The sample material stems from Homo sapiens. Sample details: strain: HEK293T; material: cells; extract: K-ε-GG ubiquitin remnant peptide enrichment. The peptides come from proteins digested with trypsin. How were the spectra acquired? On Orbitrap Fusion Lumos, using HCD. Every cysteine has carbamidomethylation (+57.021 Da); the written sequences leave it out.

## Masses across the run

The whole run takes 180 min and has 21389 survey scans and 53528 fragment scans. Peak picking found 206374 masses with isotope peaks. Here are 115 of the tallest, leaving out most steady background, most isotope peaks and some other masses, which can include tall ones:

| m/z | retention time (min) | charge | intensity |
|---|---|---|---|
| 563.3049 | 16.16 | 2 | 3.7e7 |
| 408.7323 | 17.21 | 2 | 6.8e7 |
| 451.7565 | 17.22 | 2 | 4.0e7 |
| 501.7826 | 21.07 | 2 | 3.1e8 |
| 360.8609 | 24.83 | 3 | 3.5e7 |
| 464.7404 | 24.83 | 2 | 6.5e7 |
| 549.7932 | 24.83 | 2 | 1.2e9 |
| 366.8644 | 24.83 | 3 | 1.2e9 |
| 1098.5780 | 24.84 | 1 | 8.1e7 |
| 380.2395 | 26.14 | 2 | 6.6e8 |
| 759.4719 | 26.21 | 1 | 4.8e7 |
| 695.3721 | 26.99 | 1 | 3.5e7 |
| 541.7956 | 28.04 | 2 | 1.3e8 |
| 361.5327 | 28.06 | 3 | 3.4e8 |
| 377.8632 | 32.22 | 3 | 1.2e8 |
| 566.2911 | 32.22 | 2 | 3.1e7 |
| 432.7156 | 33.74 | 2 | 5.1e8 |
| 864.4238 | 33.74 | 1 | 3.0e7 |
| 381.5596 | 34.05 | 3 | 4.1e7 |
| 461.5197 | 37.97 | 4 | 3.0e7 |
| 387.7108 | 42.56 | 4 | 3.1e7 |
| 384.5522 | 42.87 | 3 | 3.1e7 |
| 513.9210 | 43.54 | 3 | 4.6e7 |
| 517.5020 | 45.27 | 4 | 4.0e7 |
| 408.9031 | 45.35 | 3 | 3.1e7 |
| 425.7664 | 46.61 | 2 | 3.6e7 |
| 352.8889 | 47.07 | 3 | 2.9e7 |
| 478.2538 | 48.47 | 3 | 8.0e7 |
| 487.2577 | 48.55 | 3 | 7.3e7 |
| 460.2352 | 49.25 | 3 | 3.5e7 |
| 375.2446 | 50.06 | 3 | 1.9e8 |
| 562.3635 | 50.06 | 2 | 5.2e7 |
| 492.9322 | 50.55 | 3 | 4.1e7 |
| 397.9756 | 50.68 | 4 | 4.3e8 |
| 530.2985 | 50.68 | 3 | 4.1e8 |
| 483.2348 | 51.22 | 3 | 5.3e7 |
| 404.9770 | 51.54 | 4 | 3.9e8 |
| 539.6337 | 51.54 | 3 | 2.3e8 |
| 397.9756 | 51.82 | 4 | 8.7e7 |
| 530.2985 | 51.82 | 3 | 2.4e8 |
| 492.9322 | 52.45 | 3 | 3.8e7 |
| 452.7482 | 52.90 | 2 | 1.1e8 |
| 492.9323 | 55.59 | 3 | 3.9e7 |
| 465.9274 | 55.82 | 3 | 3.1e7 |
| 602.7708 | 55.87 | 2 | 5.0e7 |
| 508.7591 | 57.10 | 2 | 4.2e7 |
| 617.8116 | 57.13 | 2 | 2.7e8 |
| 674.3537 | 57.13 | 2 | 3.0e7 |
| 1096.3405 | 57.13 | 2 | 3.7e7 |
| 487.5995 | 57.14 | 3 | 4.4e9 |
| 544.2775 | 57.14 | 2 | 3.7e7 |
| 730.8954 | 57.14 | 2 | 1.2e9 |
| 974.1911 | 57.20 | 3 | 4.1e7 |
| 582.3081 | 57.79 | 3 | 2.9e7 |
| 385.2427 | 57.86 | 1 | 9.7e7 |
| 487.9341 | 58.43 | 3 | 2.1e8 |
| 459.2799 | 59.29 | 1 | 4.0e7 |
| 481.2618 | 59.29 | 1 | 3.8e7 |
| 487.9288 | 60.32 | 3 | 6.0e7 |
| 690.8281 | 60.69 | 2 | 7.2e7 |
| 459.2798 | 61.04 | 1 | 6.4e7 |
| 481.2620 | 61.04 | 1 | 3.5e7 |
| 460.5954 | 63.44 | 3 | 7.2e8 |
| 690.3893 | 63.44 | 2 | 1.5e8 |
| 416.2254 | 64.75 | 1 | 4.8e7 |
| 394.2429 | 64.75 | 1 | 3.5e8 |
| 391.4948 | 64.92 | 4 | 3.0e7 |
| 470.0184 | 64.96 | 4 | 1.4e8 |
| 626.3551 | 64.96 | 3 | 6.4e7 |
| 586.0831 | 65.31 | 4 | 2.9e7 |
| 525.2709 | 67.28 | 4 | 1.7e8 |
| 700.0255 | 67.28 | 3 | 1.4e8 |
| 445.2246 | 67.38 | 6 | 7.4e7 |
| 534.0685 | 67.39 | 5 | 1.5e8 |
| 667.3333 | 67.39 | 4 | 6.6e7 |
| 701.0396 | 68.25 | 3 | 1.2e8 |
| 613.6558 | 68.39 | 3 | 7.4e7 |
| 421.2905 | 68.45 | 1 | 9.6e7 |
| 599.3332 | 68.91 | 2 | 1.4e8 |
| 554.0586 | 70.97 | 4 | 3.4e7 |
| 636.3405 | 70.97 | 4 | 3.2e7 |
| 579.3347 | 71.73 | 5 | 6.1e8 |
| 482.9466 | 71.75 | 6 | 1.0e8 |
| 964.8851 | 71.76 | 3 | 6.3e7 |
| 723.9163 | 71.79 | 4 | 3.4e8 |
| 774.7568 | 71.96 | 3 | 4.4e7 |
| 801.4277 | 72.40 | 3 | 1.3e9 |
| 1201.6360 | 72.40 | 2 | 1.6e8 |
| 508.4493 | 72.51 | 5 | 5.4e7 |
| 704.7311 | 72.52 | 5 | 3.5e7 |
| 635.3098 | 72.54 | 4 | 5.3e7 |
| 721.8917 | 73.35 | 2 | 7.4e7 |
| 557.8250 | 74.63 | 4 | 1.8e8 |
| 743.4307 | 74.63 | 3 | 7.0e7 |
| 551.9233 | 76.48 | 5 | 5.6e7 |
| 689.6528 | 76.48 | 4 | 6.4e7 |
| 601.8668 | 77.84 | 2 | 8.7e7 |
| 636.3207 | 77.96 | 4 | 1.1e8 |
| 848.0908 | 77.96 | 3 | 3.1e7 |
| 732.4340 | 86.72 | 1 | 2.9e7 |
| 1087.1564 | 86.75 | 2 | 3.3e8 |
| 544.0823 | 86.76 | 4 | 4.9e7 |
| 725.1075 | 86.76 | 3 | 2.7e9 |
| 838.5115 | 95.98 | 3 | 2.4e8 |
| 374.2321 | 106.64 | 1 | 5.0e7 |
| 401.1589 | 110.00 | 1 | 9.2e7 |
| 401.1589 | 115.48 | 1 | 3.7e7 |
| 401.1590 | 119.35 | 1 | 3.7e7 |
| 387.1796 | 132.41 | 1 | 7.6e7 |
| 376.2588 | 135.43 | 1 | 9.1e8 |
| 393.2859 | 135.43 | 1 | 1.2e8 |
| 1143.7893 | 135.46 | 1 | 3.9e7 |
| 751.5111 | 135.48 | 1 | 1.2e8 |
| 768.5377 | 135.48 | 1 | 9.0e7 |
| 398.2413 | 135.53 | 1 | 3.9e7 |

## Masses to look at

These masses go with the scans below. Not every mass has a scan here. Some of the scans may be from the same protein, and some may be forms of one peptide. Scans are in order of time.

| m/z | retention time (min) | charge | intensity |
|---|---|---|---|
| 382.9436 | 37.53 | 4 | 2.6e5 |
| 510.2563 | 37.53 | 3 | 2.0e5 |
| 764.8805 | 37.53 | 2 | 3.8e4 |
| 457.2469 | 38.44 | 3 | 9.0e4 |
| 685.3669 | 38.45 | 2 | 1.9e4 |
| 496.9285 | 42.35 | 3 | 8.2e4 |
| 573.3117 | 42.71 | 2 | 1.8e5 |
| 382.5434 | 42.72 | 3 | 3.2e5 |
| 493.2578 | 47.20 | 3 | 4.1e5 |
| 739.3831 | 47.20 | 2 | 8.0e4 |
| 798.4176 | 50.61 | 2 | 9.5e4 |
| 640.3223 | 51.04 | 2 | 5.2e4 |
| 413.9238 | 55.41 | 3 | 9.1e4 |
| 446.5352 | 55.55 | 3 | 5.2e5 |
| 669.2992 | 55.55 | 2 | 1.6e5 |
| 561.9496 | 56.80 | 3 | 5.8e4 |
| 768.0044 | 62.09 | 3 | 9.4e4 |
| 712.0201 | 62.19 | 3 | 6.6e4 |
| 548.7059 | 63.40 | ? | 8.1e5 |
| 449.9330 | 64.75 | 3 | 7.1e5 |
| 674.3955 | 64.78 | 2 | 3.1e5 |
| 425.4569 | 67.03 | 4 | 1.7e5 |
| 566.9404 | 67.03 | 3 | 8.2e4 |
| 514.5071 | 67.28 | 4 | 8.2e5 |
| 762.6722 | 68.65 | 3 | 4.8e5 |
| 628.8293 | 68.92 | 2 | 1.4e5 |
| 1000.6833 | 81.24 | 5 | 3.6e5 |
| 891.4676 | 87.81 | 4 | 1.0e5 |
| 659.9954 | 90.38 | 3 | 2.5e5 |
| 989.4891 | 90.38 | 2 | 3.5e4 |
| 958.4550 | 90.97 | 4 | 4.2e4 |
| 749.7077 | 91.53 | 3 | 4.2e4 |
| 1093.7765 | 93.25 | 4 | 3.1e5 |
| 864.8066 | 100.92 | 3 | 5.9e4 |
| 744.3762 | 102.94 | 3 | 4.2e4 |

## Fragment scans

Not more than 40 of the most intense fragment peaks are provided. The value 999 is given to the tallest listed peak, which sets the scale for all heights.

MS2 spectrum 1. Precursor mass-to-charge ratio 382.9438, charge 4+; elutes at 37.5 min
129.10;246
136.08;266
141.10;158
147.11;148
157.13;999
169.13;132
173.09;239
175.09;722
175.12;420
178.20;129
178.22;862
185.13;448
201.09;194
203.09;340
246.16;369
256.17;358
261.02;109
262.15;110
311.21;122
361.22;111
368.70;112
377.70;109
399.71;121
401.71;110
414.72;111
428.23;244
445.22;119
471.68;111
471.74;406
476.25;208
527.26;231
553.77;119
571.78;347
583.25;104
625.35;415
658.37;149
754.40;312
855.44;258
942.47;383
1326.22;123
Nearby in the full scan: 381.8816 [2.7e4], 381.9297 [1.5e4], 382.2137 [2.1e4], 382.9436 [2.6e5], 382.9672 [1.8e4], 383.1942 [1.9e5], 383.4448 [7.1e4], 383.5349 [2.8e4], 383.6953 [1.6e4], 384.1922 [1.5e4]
First choice: ALAMAESTEK(+114.04)HAR - confident, 99%
From: E3 ubiquitin-protein ligase HUWE1 (HUWE1, Q7Z6Z7)
Identified fragments:
a2 157.13
int AE-28 173.09
int AM-28 175.09
y1 175.12
b2 185.13
int AE 201.09
int AM 203.09
y2 246.16
b3 256.17
y5-18^2+ 368.70
y5^2+ 377.70
y6^2+ 428.23
y7^2+ 471.74
y8-18^2+ 527.26
y9^2+ 571.78
y4 625.35
y5 754.40
y6 855.44
y7 942.47

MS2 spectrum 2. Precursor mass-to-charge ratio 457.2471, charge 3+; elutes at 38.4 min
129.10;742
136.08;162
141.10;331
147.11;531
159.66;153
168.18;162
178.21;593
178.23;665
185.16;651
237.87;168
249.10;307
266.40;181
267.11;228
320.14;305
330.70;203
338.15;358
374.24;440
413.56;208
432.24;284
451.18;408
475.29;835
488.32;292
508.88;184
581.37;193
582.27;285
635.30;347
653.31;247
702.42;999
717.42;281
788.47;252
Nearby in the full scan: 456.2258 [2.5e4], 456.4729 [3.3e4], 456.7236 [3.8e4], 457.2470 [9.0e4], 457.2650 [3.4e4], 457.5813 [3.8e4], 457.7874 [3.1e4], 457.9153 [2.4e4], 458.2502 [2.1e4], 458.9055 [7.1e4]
First choice: EHAMLAK(+114.04)TAGVK - confident, 99%
From: Eukaryotic peptide chain release factor GTP-binding subunit ERF3A (GSPT1, P15170) (or a close relative)
Identified fragments:
y1-18 129.10
y1 147.11
b2-18 249.10
b2 267.11
b3-18 320.14
b3 338.15
y4 374.24
b4-18 451.18
y5 475.29
b5 582.27
b6-18 635.30
b6 653.31
y6 717.42
y7 788.47

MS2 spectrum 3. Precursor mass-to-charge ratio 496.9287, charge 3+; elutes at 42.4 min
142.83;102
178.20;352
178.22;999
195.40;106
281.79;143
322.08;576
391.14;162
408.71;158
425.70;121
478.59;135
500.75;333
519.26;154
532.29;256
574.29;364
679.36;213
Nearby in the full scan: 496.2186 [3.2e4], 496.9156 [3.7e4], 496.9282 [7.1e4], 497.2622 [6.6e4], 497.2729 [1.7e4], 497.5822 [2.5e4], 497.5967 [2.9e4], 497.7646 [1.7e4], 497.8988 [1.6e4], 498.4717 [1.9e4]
First choice: K(+114.04)VFPSHFTQQR - confident, 99%
From: E3 ubiquitin-protein ligase HUWE1 (HUWE1, Q7Z6Z7)
Identified fragments:
y6^2+ 408.71
y8^2+ 500.75
y4 532.29
y9^2+ 574.29
y5 679.36

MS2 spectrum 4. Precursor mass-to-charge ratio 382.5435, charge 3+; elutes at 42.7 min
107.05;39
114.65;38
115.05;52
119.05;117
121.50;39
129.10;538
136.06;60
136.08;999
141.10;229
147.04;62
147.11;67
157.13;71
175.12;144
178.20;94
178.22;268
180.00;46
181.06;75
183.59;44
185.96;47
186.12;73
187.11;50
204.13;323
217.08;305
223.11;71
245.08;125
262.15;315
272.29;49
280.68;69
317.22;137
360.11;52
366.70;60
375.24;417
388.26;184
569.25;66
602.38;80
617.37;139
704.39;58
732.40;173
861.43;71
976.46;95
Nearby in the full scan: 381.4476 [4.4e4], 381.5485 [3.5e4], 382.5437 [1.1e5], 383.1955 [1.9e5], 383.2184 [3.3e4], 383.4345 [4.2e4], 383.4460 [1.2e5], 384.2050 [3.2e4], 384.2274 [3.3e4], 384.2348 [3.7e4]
First choice: DEGK(+114.04)TIAIGK - confident, 99%
From: Eukaryotic peptide chain release factor GTP-binding subunit ERF3A (GSPT1, P15170) (or a close relative)
Identified fragments:
y1-18 129.10
y1 147.11
y2-18 186.12
y2-17 187.11
y2 204.13
a2 217.08
b2 245.08
y3 317.22
y4 388.26
y6 602.38

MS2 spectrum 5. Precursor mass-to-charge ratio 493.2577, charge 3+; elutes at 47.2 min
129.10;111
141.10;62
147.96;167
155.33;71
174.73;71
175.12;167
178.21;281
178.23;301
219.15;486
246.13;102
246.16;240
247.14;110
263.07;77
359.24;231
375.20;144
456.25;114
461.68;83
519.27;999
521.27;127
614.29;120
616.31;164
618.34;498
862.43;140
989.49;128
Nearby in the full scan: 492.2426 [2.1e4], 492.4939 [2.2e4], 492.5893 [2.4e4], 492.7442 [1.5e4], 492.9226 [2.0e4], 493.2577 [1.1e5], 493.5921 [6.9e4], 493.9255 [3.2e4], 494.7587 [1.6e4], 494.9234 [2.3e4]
First choice: FVK(+114.04)QDQVCIAR - confident, 99%
From: Eukaryotic peptide chain release factor GTP-binding subunit ERF3A (GSPT1, P15170) (or a close relative)
Identified fragments:
y1 175.12
a2 219.15
y2 246.16
b2 247.14
y3 359.24
y4 519.27
int K(+114.04)QDQ 614.29
y9^2+ 616.31
y5 618.34
y8 989.49

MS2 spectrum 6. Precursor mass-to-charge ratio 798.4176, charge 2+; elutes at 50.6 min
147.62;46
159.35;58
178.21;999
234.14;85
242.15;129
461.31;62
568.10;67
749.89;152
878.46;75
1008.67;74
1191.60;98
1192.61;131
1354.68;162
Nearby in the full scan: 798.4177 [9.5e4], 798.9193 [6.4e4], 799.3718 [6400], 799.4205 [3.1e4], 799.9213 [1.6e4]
First choice: IQYAK(+114.04)TDSDIISK - fairly confident, 90%
From: U2 small nuclear ribonucleoprotein B'' (SNRPB2, P08579)
Identified fragments:
y2 234.14
b2 242.15
y11 1354.68

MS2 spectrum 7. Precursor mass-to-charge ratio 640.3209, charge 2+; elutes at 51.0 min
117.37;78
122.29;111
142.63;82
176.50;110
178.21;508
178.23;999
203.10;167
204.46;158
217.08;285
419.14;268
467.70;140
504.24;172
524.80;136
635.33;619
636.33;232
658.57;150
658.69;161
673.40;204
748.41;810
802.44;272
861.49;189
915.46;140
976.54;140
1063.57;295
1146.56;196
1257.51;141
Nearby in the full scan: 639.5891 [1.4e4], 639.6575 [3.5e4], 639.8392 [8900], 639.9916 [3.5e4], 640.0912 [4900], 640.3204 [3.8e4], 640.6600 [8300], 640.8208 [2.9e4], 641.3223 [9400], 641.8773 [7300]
First choice: TDSDIISK(+114.04)MR - confident, 99%
From: U2 small nuclear ribonucleoprotein B'' (SNRPB2, P08579)
Identified fragments:
b2 217.08
b4 419.14
y4 635.33
y5 748.41
y6 861.49
y7 976.54
y8 1063.57

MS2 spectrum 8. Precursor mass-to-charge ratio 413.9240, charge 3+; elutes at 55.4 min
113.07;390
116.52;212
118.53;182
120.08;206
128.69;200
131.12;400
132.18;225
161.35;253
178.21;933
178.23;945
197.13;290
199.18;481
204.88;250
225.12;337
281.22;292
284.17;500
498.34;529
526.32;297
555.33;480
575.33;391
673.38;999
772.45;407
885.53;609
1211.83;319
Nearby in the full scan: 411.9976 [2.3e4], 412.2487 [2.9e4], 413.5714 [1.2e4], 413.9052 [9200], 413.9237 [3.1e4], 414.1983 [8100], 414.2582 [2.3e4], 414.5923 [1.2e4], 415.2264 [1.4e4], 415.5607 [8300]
First choice: IQLLVFK(+114.04)HK - confident, 99%
From: Eukaryotic translation initiation factor 3 subunit L (EIF3L, Q9Y262)
Identified fragments:
F immonium 120.08
b2-17 225.12
y2 284.17
y3 526.32
y8-17^2+ 555.33
y4 673.38
y5 772.45
y6 885.53

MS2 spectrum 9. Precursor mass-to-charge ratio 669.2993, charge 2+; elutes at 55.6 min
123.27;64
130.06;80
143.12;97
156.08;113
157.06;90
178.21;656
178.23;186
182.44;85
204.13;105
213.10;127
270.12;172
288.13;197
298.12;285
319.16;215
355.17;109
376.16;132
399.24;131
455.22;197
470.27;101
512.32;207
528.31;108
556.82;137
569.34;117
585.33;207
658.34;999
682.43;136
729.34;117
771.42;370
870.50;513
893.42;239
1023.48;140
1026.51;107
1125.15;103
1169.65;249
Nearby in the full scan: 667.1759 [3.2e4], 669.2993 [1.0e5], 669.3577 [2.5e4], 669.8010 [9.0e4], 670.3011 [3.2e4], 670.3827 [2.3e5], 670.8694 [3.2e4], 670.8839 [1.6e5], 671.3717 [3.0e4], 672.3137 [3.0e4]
First choice: EWEFQK(+114.04)YGH - confident, 99%
From: E3 ubiquitin-protein ligase RBX1 (RBX1, P62877)
Identified fragments:
y1 156.08
y2 213.10
a2 288.13
b2-18 298.12
y3 376.16
y5-17 729.34
y6 893.42

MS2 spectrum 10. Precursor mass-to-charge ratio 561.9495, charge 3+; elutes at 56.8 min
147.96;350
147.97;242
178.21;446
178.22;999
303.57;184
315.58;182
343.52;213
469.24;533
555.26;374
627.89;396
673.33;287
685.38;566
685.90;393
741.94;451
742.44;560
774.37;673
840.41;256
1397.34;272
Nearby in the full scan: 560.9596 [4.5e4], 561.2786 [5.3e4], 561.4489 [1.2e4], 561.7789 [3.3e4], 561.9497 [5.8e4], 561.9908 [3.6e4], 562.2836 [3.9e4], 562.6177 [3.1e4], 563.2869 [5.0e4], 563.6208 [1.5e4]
First choice: RPDADLK(+114.04)TYFTDK - fairly confident, 90%
From: Calnexin (CANX, P27824)
Identified fragments:
b5 555.26
y5 673.33
y6 774.37

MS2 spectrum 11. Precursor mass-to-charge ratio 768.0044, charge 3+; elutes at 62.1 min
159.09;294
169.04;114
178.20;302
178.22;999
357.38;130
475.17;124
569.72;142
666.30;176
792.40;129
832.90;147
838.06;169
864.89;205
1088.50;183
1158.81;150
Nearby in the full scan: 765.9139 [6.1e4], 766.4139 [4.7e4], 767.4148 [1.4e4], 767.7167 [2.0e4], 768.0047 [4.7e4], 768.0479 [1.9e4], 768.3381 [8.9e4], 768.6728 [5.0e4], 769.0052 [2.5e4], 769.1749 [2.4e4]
First choice: (+42.01)-MDWVM(+15.99)K(+114.04)HNGPNDASDGTVR - tentative, 60%
From: Heterogeneous nuclear ribonucleoprotein H3 (HNRNPH3, P31942), if the peptide is right
Identified fragments:
W immonium 159.09
b3 475.17
y15^2+ 864.89
y11 1088.50

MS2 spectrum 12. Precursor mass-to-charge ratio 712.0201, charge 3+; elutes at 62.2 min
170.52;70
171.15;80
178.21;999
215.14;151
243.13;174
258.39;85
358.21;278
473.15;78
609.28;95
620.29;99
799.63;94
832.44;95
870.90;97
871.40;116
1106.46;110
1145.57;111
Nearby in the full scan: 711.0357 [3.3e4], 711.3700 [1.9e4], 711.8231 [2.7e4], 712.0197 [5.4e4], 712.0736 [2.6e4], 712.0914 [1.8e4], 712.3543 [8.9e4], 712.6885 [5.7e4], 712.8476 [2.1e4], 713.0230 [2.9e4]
First choice: LESGSICK(+114.04)GQQLVMMPNK - fairly confident, 90%
From: Eukaryotic peptide chain release factor GTP-binding subunit ERF3A (GSPT1, P15170)
Identified fragments:
a2 215.14
b2 243.13
y3 358.21
y5 620.29
y7 832.44
y10 1145.57

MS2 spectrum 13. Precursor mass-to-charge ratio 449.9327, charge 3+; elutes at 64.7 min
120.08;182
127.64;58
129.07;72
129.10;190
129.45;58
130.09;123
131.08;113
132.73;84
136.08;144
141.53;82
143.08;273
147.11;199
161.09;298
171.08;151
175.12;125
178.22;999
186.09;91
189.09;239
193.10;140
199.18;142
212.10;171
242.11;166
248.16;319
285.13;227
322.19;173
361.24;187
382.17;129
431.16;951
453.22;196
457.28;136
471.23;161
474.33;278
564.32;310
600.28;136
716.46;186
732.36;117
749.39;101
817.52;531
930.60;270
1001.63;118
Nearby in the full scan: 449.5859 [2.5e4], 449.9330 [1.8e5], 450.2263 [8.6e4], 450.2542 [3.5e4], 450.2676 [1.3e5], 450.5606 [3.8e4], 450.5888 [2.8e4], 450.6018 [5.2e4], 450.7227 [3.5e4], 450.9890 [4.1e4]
First choice: STASALTK(+114.04)LLTK - confident, 99%
From: E3 ubiquitin-protein ligase HUWE1 (HUWE1, Q7Z6Z7)
Identified fragments:
y1-18 129.10
y1-17 130.09
y1 147.11
a2 161.09
b2-18 171.08
b2 189.09
b3-18 242.11
y2 248.16
y3 361.24
y7-17^2+ 457.28
y4 474.33
y5 716.46
y6 817.52
y7 930.60
y8 1001.63

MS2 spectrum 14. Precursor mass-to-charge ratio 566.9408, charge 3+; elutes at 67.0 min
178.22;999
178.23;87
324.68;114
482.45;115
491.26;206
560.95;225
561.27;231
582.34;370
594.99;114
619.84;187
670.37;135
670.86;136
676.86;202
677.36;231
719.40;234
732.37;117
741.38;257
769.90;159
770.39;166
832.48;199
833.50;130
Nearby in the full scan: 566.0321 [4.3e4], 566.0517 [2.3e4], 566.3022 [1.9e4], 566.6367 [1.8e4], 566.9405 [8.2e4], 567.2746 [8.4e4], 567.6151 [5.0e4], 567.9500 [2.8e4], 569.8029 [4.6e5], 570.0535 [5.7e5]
First choice: CGEDYK(+114.04)LHFIFR - confident, 99%
From: Calnexin (CANX, P27824) (or a close relative)
Identified fragments:
precursor-17^3+ 561.27
y4 582.34
y9^2+ 676.86
y9^2+ iso1 677.36
y5 719.40
y10-18^2+ 732.37
y10^2+ 741.38
y11^2+ 769.90
y11^2+ iso1 770.39
y6 832.48

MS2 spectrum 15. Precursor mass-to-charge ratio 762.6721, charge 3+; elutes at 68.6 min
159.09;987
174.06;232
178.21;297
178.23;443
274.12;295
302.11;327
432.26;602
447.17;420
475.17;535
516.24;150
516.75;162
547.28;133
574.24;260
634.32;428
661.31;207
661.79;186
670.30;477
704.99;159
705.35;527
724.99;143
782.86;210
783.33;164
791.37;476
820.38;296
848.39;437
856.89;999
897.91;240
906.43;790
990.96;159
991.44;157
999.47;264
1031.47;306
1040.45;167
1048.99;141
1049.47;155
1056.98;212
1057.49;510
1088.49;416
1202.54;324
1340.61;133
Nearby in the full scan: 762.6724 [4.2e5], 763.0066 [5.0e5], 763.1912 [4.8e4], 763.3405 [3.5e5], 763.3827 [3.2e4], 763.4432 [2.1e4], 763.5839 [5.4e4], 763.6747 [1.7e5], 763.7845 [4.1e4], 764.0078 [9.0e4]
First choice: (+42.01)-MDWVMK(+114.04)HNGPNDASDGTVR - confident, 99%
From: Heterogeneous nuclear ribonucleoprotein H3 (HNRNPH3, P31942)
Identified fragments:
W immonium 159.09
b1 174.06
int DW-28 274.12
int DW 302.11
y4 432.26
a3 447.17
b3 475.17
y10^2+ 516.24
y10^2+ iso1 516.75
y5 547.28
b4 574.24
y6 634.32
y13-17^2+ 661.79
y13^2+ 670.30
y18^3+ 704.99
y7 705.35
y14-17^2+ 782.86
y14^2+ 791.37
y8 820.38
y15-17^2+ 848.39
y15^2+ 856.89
y16-17^2+ 897.91
y16^2+ 906.43
y17-17^2+ 990.96
y17^2+ 999.47
y10 1031.47
y18^2+ 1056.98
y18^2+ iso1 1057.49
y11 1088.49
y12 1202.54

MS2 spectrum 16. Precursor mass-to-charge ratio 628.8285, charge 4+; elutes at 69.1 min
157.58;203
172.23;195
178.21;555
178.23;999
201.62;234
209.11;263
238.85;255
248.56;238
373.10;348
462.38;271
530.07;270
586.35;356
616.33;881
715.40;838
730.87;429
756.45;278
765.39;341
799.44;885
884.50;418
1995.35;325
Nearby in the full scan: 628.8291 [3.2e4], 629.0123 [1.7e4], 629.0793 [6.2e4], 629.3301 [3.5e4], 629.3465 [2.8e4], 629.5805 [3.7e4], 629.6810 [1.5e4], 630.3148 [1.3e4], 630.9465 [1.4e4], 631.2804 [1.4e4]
First choice: GK(+114.04)WKPPMIDNPSYQGIWKPR - tentative, 55% or GKWK(+114.04)PPMIDNPSYQGIWKPR - doubtful, 35%
Same sequence; the site is what is uncertain.
From: Calnexin (CANX, P27824)
Identified fragments (top candidate):
y4 586.35
y10^2+ 616.33
y12^2+ 730.87
y6 756.45
y7 884.50

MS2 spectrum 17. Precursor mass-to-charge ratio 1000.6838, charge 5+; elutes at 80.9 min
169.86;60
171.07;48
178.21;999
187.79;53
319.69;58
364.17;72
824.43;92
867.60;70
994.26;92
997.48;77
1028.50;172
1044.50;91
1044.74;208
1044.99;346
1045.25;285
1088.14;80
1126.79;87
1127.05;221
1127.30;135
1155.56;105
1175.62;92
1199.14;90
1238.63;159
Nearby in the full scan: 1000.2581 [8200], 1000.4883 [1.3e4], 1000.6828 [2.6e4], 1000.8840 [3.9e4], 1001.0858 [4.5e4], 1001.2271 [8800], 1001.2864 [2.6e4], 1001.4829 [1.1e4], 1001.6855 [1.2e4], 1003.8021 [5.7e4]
First choice: none found

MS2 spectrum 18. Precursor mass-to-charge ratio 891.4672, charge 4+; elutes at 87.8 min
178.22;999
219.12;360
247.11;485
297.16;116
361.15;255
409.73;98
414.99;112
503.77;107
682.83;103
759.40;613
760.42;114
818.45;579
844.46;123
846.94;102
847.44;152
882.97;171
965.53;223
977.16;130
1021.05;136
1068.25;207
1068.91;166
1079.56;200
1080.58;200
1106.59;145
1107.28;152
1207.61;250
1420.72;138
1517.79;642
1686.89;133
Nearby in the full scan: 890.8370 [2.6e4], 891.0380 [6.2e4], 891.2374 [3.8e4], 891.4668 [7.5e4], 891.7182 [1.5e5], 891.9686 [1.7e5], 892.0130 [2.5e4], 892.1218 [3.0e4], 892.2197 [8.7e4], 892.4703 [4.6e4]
First choice: M(+15.99)VNPTTVLESPHSLPAK(+114.04)LPGGVQNFPQFSALR - fairly confident, 90%
From: E3 ubiquitin-protein ligase HUWE1 (HUWE1, Q7Z6Z7)
Identified fragments:
a2 219.12
b2 247.11
b3-64 297.16
b3 361.15
y7^2+ 409.73
y14^2+ 759.40
y7 818.45
y8 965.53
y18^2+ 1021.05
y29^3+ 1068.25
y9 1079.56
y10 1207.61
y13 1420.72
y14 1517.79

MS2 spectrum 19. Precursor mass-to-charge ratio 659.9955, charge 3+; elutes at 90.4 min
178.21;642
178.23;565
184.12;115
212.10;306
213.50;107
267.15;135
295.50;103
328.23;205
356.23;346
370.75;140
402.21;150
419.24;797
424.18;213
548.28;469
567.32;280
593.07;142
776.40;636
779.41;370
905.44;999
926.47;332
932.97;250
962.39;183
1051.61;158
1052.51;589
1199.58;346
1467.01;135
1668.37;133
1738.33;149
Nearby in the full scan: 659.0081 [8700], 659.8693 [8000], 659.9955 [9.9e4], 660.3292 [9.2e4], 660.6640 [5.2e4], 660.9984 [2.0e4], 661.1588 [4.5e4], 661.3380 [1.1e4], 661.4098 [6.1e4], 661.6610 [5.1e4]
First choice: K(+114.04)IPNPDFFEDLEPFR - confident, 99%
From: Calnexin (CANX, P27824)
Identified fragments:
int PN 212.10
a2 328.23
b2 356.23
y3-17 402.21
y3 419.24
int FFE 424.18
y4 548.28
b4 567.32
y6 776.40
b6 779.41
y7 905.44
b7 926.47
y8 1052.51
y9 1199.58

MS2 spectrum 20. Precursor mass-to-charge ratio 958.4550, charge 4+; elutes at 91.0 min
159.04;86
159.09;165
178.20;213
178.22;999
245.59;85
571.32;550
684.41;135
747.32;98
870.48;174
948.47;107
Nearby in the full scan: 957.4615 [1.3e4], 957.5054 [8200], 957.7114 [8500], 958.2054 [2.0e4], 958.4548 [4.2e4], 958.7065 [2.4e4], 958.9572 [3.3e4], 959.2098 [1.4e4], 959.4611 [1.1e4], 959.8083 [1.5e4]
First choice: GPM(+15.99)SMK(+114.04)EVDEQMLAIQSKN(+0.98)SSYFVEWIPNNVK - doubtful, 35% or GPM(+15.99)SMK(+114.04)EVDEQMLAIQ(+0.98)SKNSSYFVEWIPNNVK - doubtful, 10% or GPM(+15.99)SMK(+114.04)EVDEQ(+0.98)MLAIQSKNSSYFVEWIPNNVK - doubtful, 5%
From: Tubulin beta-6 chain (TUBB6, Q9BUF5), if the peptide is right
Identified fragments (top candidate):
W immonium 159.09
y5 571.32
y6 684.41
b12^2+ 747.32
y7 870.48
y16-17^2+ 948.47

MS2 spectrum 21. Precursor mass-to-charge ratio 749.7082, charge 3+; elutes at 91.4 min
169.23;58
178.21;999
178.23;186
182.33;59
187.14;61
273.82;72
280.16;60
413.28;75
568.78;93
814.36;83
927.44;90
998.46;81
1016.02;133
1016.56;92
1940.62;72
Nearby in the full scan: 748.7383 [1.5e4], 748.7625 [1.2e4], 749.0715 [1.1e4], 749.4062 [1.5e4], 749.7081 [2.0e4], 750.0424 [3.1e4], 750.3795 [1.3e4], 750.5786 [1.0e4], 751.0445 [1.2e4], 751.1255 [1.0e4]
First choice: QNEQMHALLAIALTM(+15.99)YPMR - doubtful, 30% or QNEQMHALLAIALTMYPM(+15.99)R - doubtful, 30%
Same sequence; the site is what is uncertain.
From: Eukaryotic translation initiation factor 3 subunit L (EIF3L, Q9Y262), if the peptide is right
Identified fragments (top candidate):
b10^2+ 568.78
y6 814.36
y7 927.44
y8 998.46

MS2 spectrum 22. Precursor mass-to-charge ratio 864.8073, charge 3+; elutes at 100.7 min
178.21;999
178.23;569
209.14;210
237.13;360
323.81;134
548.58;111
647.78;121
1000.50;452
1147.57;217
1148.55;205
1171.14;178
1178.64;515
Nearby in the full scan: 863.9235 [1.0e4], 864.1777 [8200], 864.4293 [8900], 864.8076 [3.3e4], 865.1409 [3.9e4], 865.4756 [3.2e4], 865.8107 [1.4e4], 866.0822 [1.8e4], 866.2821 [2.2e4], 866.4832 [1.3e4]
First choice: HVLDTLIQLAK(+114.04)VFPSHFTQQR - tentative, 60%
From: E3 ubiquitin-protein ligase HUWE1 (HUWE1, Q7Z6Z7), if the peptide is right
Identified fragments:
a2 209.14
b2 237.13
y8 1000.50
y9 1147.57
y19^2+ 1178.64

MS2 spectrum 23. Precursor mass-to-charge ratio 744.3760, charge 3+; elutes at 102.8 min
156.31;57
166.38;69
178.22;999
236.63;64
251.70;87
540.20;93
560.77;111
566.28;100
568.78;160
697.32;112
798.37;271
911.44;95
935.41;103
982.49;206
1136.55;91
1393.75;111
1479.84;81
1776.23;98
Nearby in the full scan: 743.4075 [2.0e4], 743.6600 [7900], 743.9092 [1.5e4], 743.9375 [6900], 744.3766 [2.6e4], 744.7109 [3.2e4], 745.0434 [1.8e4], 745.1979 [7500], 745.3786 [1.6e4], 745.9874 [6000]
First choice: QNEQMHALLAIALTMYPMR - fairly confident, 90%
From: Eukaryotic translation initiation factor 3 subunit L (EIF3L, Q9Y262)
Identified fragments:
y4 566.28
b10^2+ 568.78
y5 697.32
y6 798.37
y7 911.44
b8-17 935.41
y8 982.49
b10 1136.55

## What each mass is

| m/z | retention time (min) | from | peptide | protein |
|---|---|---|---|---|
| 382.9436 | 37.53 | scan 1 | ALAMAESTEK(+114.04)HAR | HUWE1 |
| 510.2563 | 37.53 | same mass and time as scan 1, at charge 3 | ALAMAESTEK(+114.04)HAR | HUWE1 |
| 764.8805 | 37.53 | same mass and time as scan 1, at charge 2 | ALAMAESTEK(+114.04)HAR | HUWE1 |
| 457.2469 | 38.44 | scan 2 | EHAMLAK(+114.04)TAGVK | GSPT1 (or a close relative) |
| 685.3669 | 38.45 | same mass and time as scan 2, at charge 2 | EHAMLAK(+114.04)TAGVK | GSPT1 (or a close relative) |
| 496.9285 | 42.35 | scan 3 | K(+114.04)VFPSHFTQQR | HUWE1 |
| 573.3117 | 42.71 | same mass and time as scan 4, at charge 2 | DEGK(+114.04)TIAIGK | GSPT1 (or a close relative) |
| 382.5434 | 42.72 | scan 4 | DEGK(+114.04)TIAIGK | GSPT1 (or a close relative) |
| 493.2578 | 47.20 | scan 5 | FVK(+114.04)QDQVCIAR | GSPT1 (or a close relative) |
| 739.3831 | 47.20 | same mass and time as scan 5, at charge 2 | FVK(+114.04)QDQVCIAR | GSPT1 (or a close relative) |
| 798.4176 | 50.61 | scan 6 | IQYAK(+114.04)TDSDIISK | SNRPB2 |
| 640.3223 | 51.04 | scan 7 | TDSDIISK(+114.04)MR | SNRPB2 |
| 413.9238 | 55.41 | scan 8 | IQLLVFK(+114.04)HK | EIF3L |
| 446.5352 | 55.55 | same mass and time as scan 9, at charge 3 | EWEFQK(+114.04)YGH | RBX1 |
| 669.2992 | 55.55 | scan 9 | EWEFQK(+114.04)YGH | RBX1 |
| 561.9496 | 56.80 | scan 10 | RPDADLK(+114.04)TYFTDK | CANX |
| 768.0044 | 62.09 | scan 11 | (+42.01)-MDWVM(+15.99)K(+114.04)HNGPNDASDGTVR (uncertain) | HNRNPH3, if the peptide is right |
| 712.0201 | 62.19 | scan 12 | LESGSICK(+114.04)GQQLVMMPNK | GSPT1 |
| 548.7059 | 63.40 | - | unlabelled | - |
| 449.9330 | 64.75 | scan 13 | STASALTK(+114.04)LLTK | HUWE1 |
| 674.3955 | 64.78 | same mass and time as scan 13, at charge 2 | STASALTK(+114.04)LLTK | HUWE1 |
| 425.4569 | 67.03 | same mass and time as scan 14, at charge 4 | CGEDYK(+114.04)LHFIFR | CANX (or a close relative) |
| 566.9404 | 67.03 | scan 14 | CGEDYK(+114.04)LHFIFR | CANX (or a close relative) |
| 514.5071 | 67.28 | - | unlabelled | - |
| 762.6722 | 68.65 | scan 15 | (+42.01)-MDWVMK(+114.04)HNGPNDASDGTVR | HNRNPH3 |
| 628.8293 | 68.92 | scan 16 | GK(+114.04)WKPPMIDNPSYQGIWKPR (site uncertain) | CANX |
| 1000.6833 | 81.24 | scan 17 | unlabelled | - |
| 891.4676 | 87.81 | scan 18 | M(+15.99)VNPTTVLESPHSLPAK(+114.04)LPGGVQNFPQFSALR | HUWE1 |
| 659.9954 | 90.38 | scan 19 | K(+114.04)IPNPDFFEDLEPFR | CANX |
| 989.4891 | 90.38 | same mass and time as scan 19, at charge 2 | K(+114.04)IPNPDFFEDLEPFR | CANX |
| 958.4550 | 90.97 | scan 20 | GPM(+15.99)SMK(+114.04)EVDEQMLAIQSKN(+0.98)SSYFVEWIPNNVK (only a guess) | TUBB6, if the peptide is right |
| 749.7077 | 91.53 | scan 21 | QNEQMHALLAIALTM(+15.99)YPMR (only a guess) | EIF3L, if the peptide is right |
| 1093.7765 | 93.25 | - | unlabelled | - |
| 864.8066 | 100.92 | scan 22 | HVLDTLIQLAK(+114.04)VFPSHFTQQR (uncertain) | HUWE1, if the peptide is right |
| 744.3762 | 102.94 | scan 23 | QNEQMHALLAIALTMYPMR | EIF3L |

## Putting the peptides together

- Scans 1, 3, 13 and 18: 4 peptides of E3 ubiquitin-protein ligase HUWE1 (HUWE1, Q7Z6Z7). These scans cover residues 1100-1111, 1209-1240, 2163-2175 and 3345-3355 of its 4374 residues. Scan 22 may belong here too.
- Scans 2, 4, 5 and 12: 4 peptides of Eukaryotic peptide chain release factor GTP-binding subunit ERF3A (GSPT1, P15170). These scans cover residues 202-213, 321-338, 446-456 and 481-490 of its 499 residues. 3 of the peptides could also come from a close relative.
- Scans 6 and 7: 2 peptides of U2 small nuclear ribonucleoprotein B'' (SNRPB2, P08579). These scans cover residues 81-95 of its 225 residues.
- Scans 8 and 23: 2 peptides of Eukaryotic translation initiation factor 3 subunit L (EIF3L, Q9Y262). These scans cover residues 363-381 and 488-496 of its 564 residues. Scan 21 may belong here too.
- Scans 10, 14, 16 and 19: 4 peptides of Calnexin (CANX, P27824). These scans cover residues 194-205, 221-233 and 381-415 of its 592 residues. 1 of the peptides could also come from a close relative.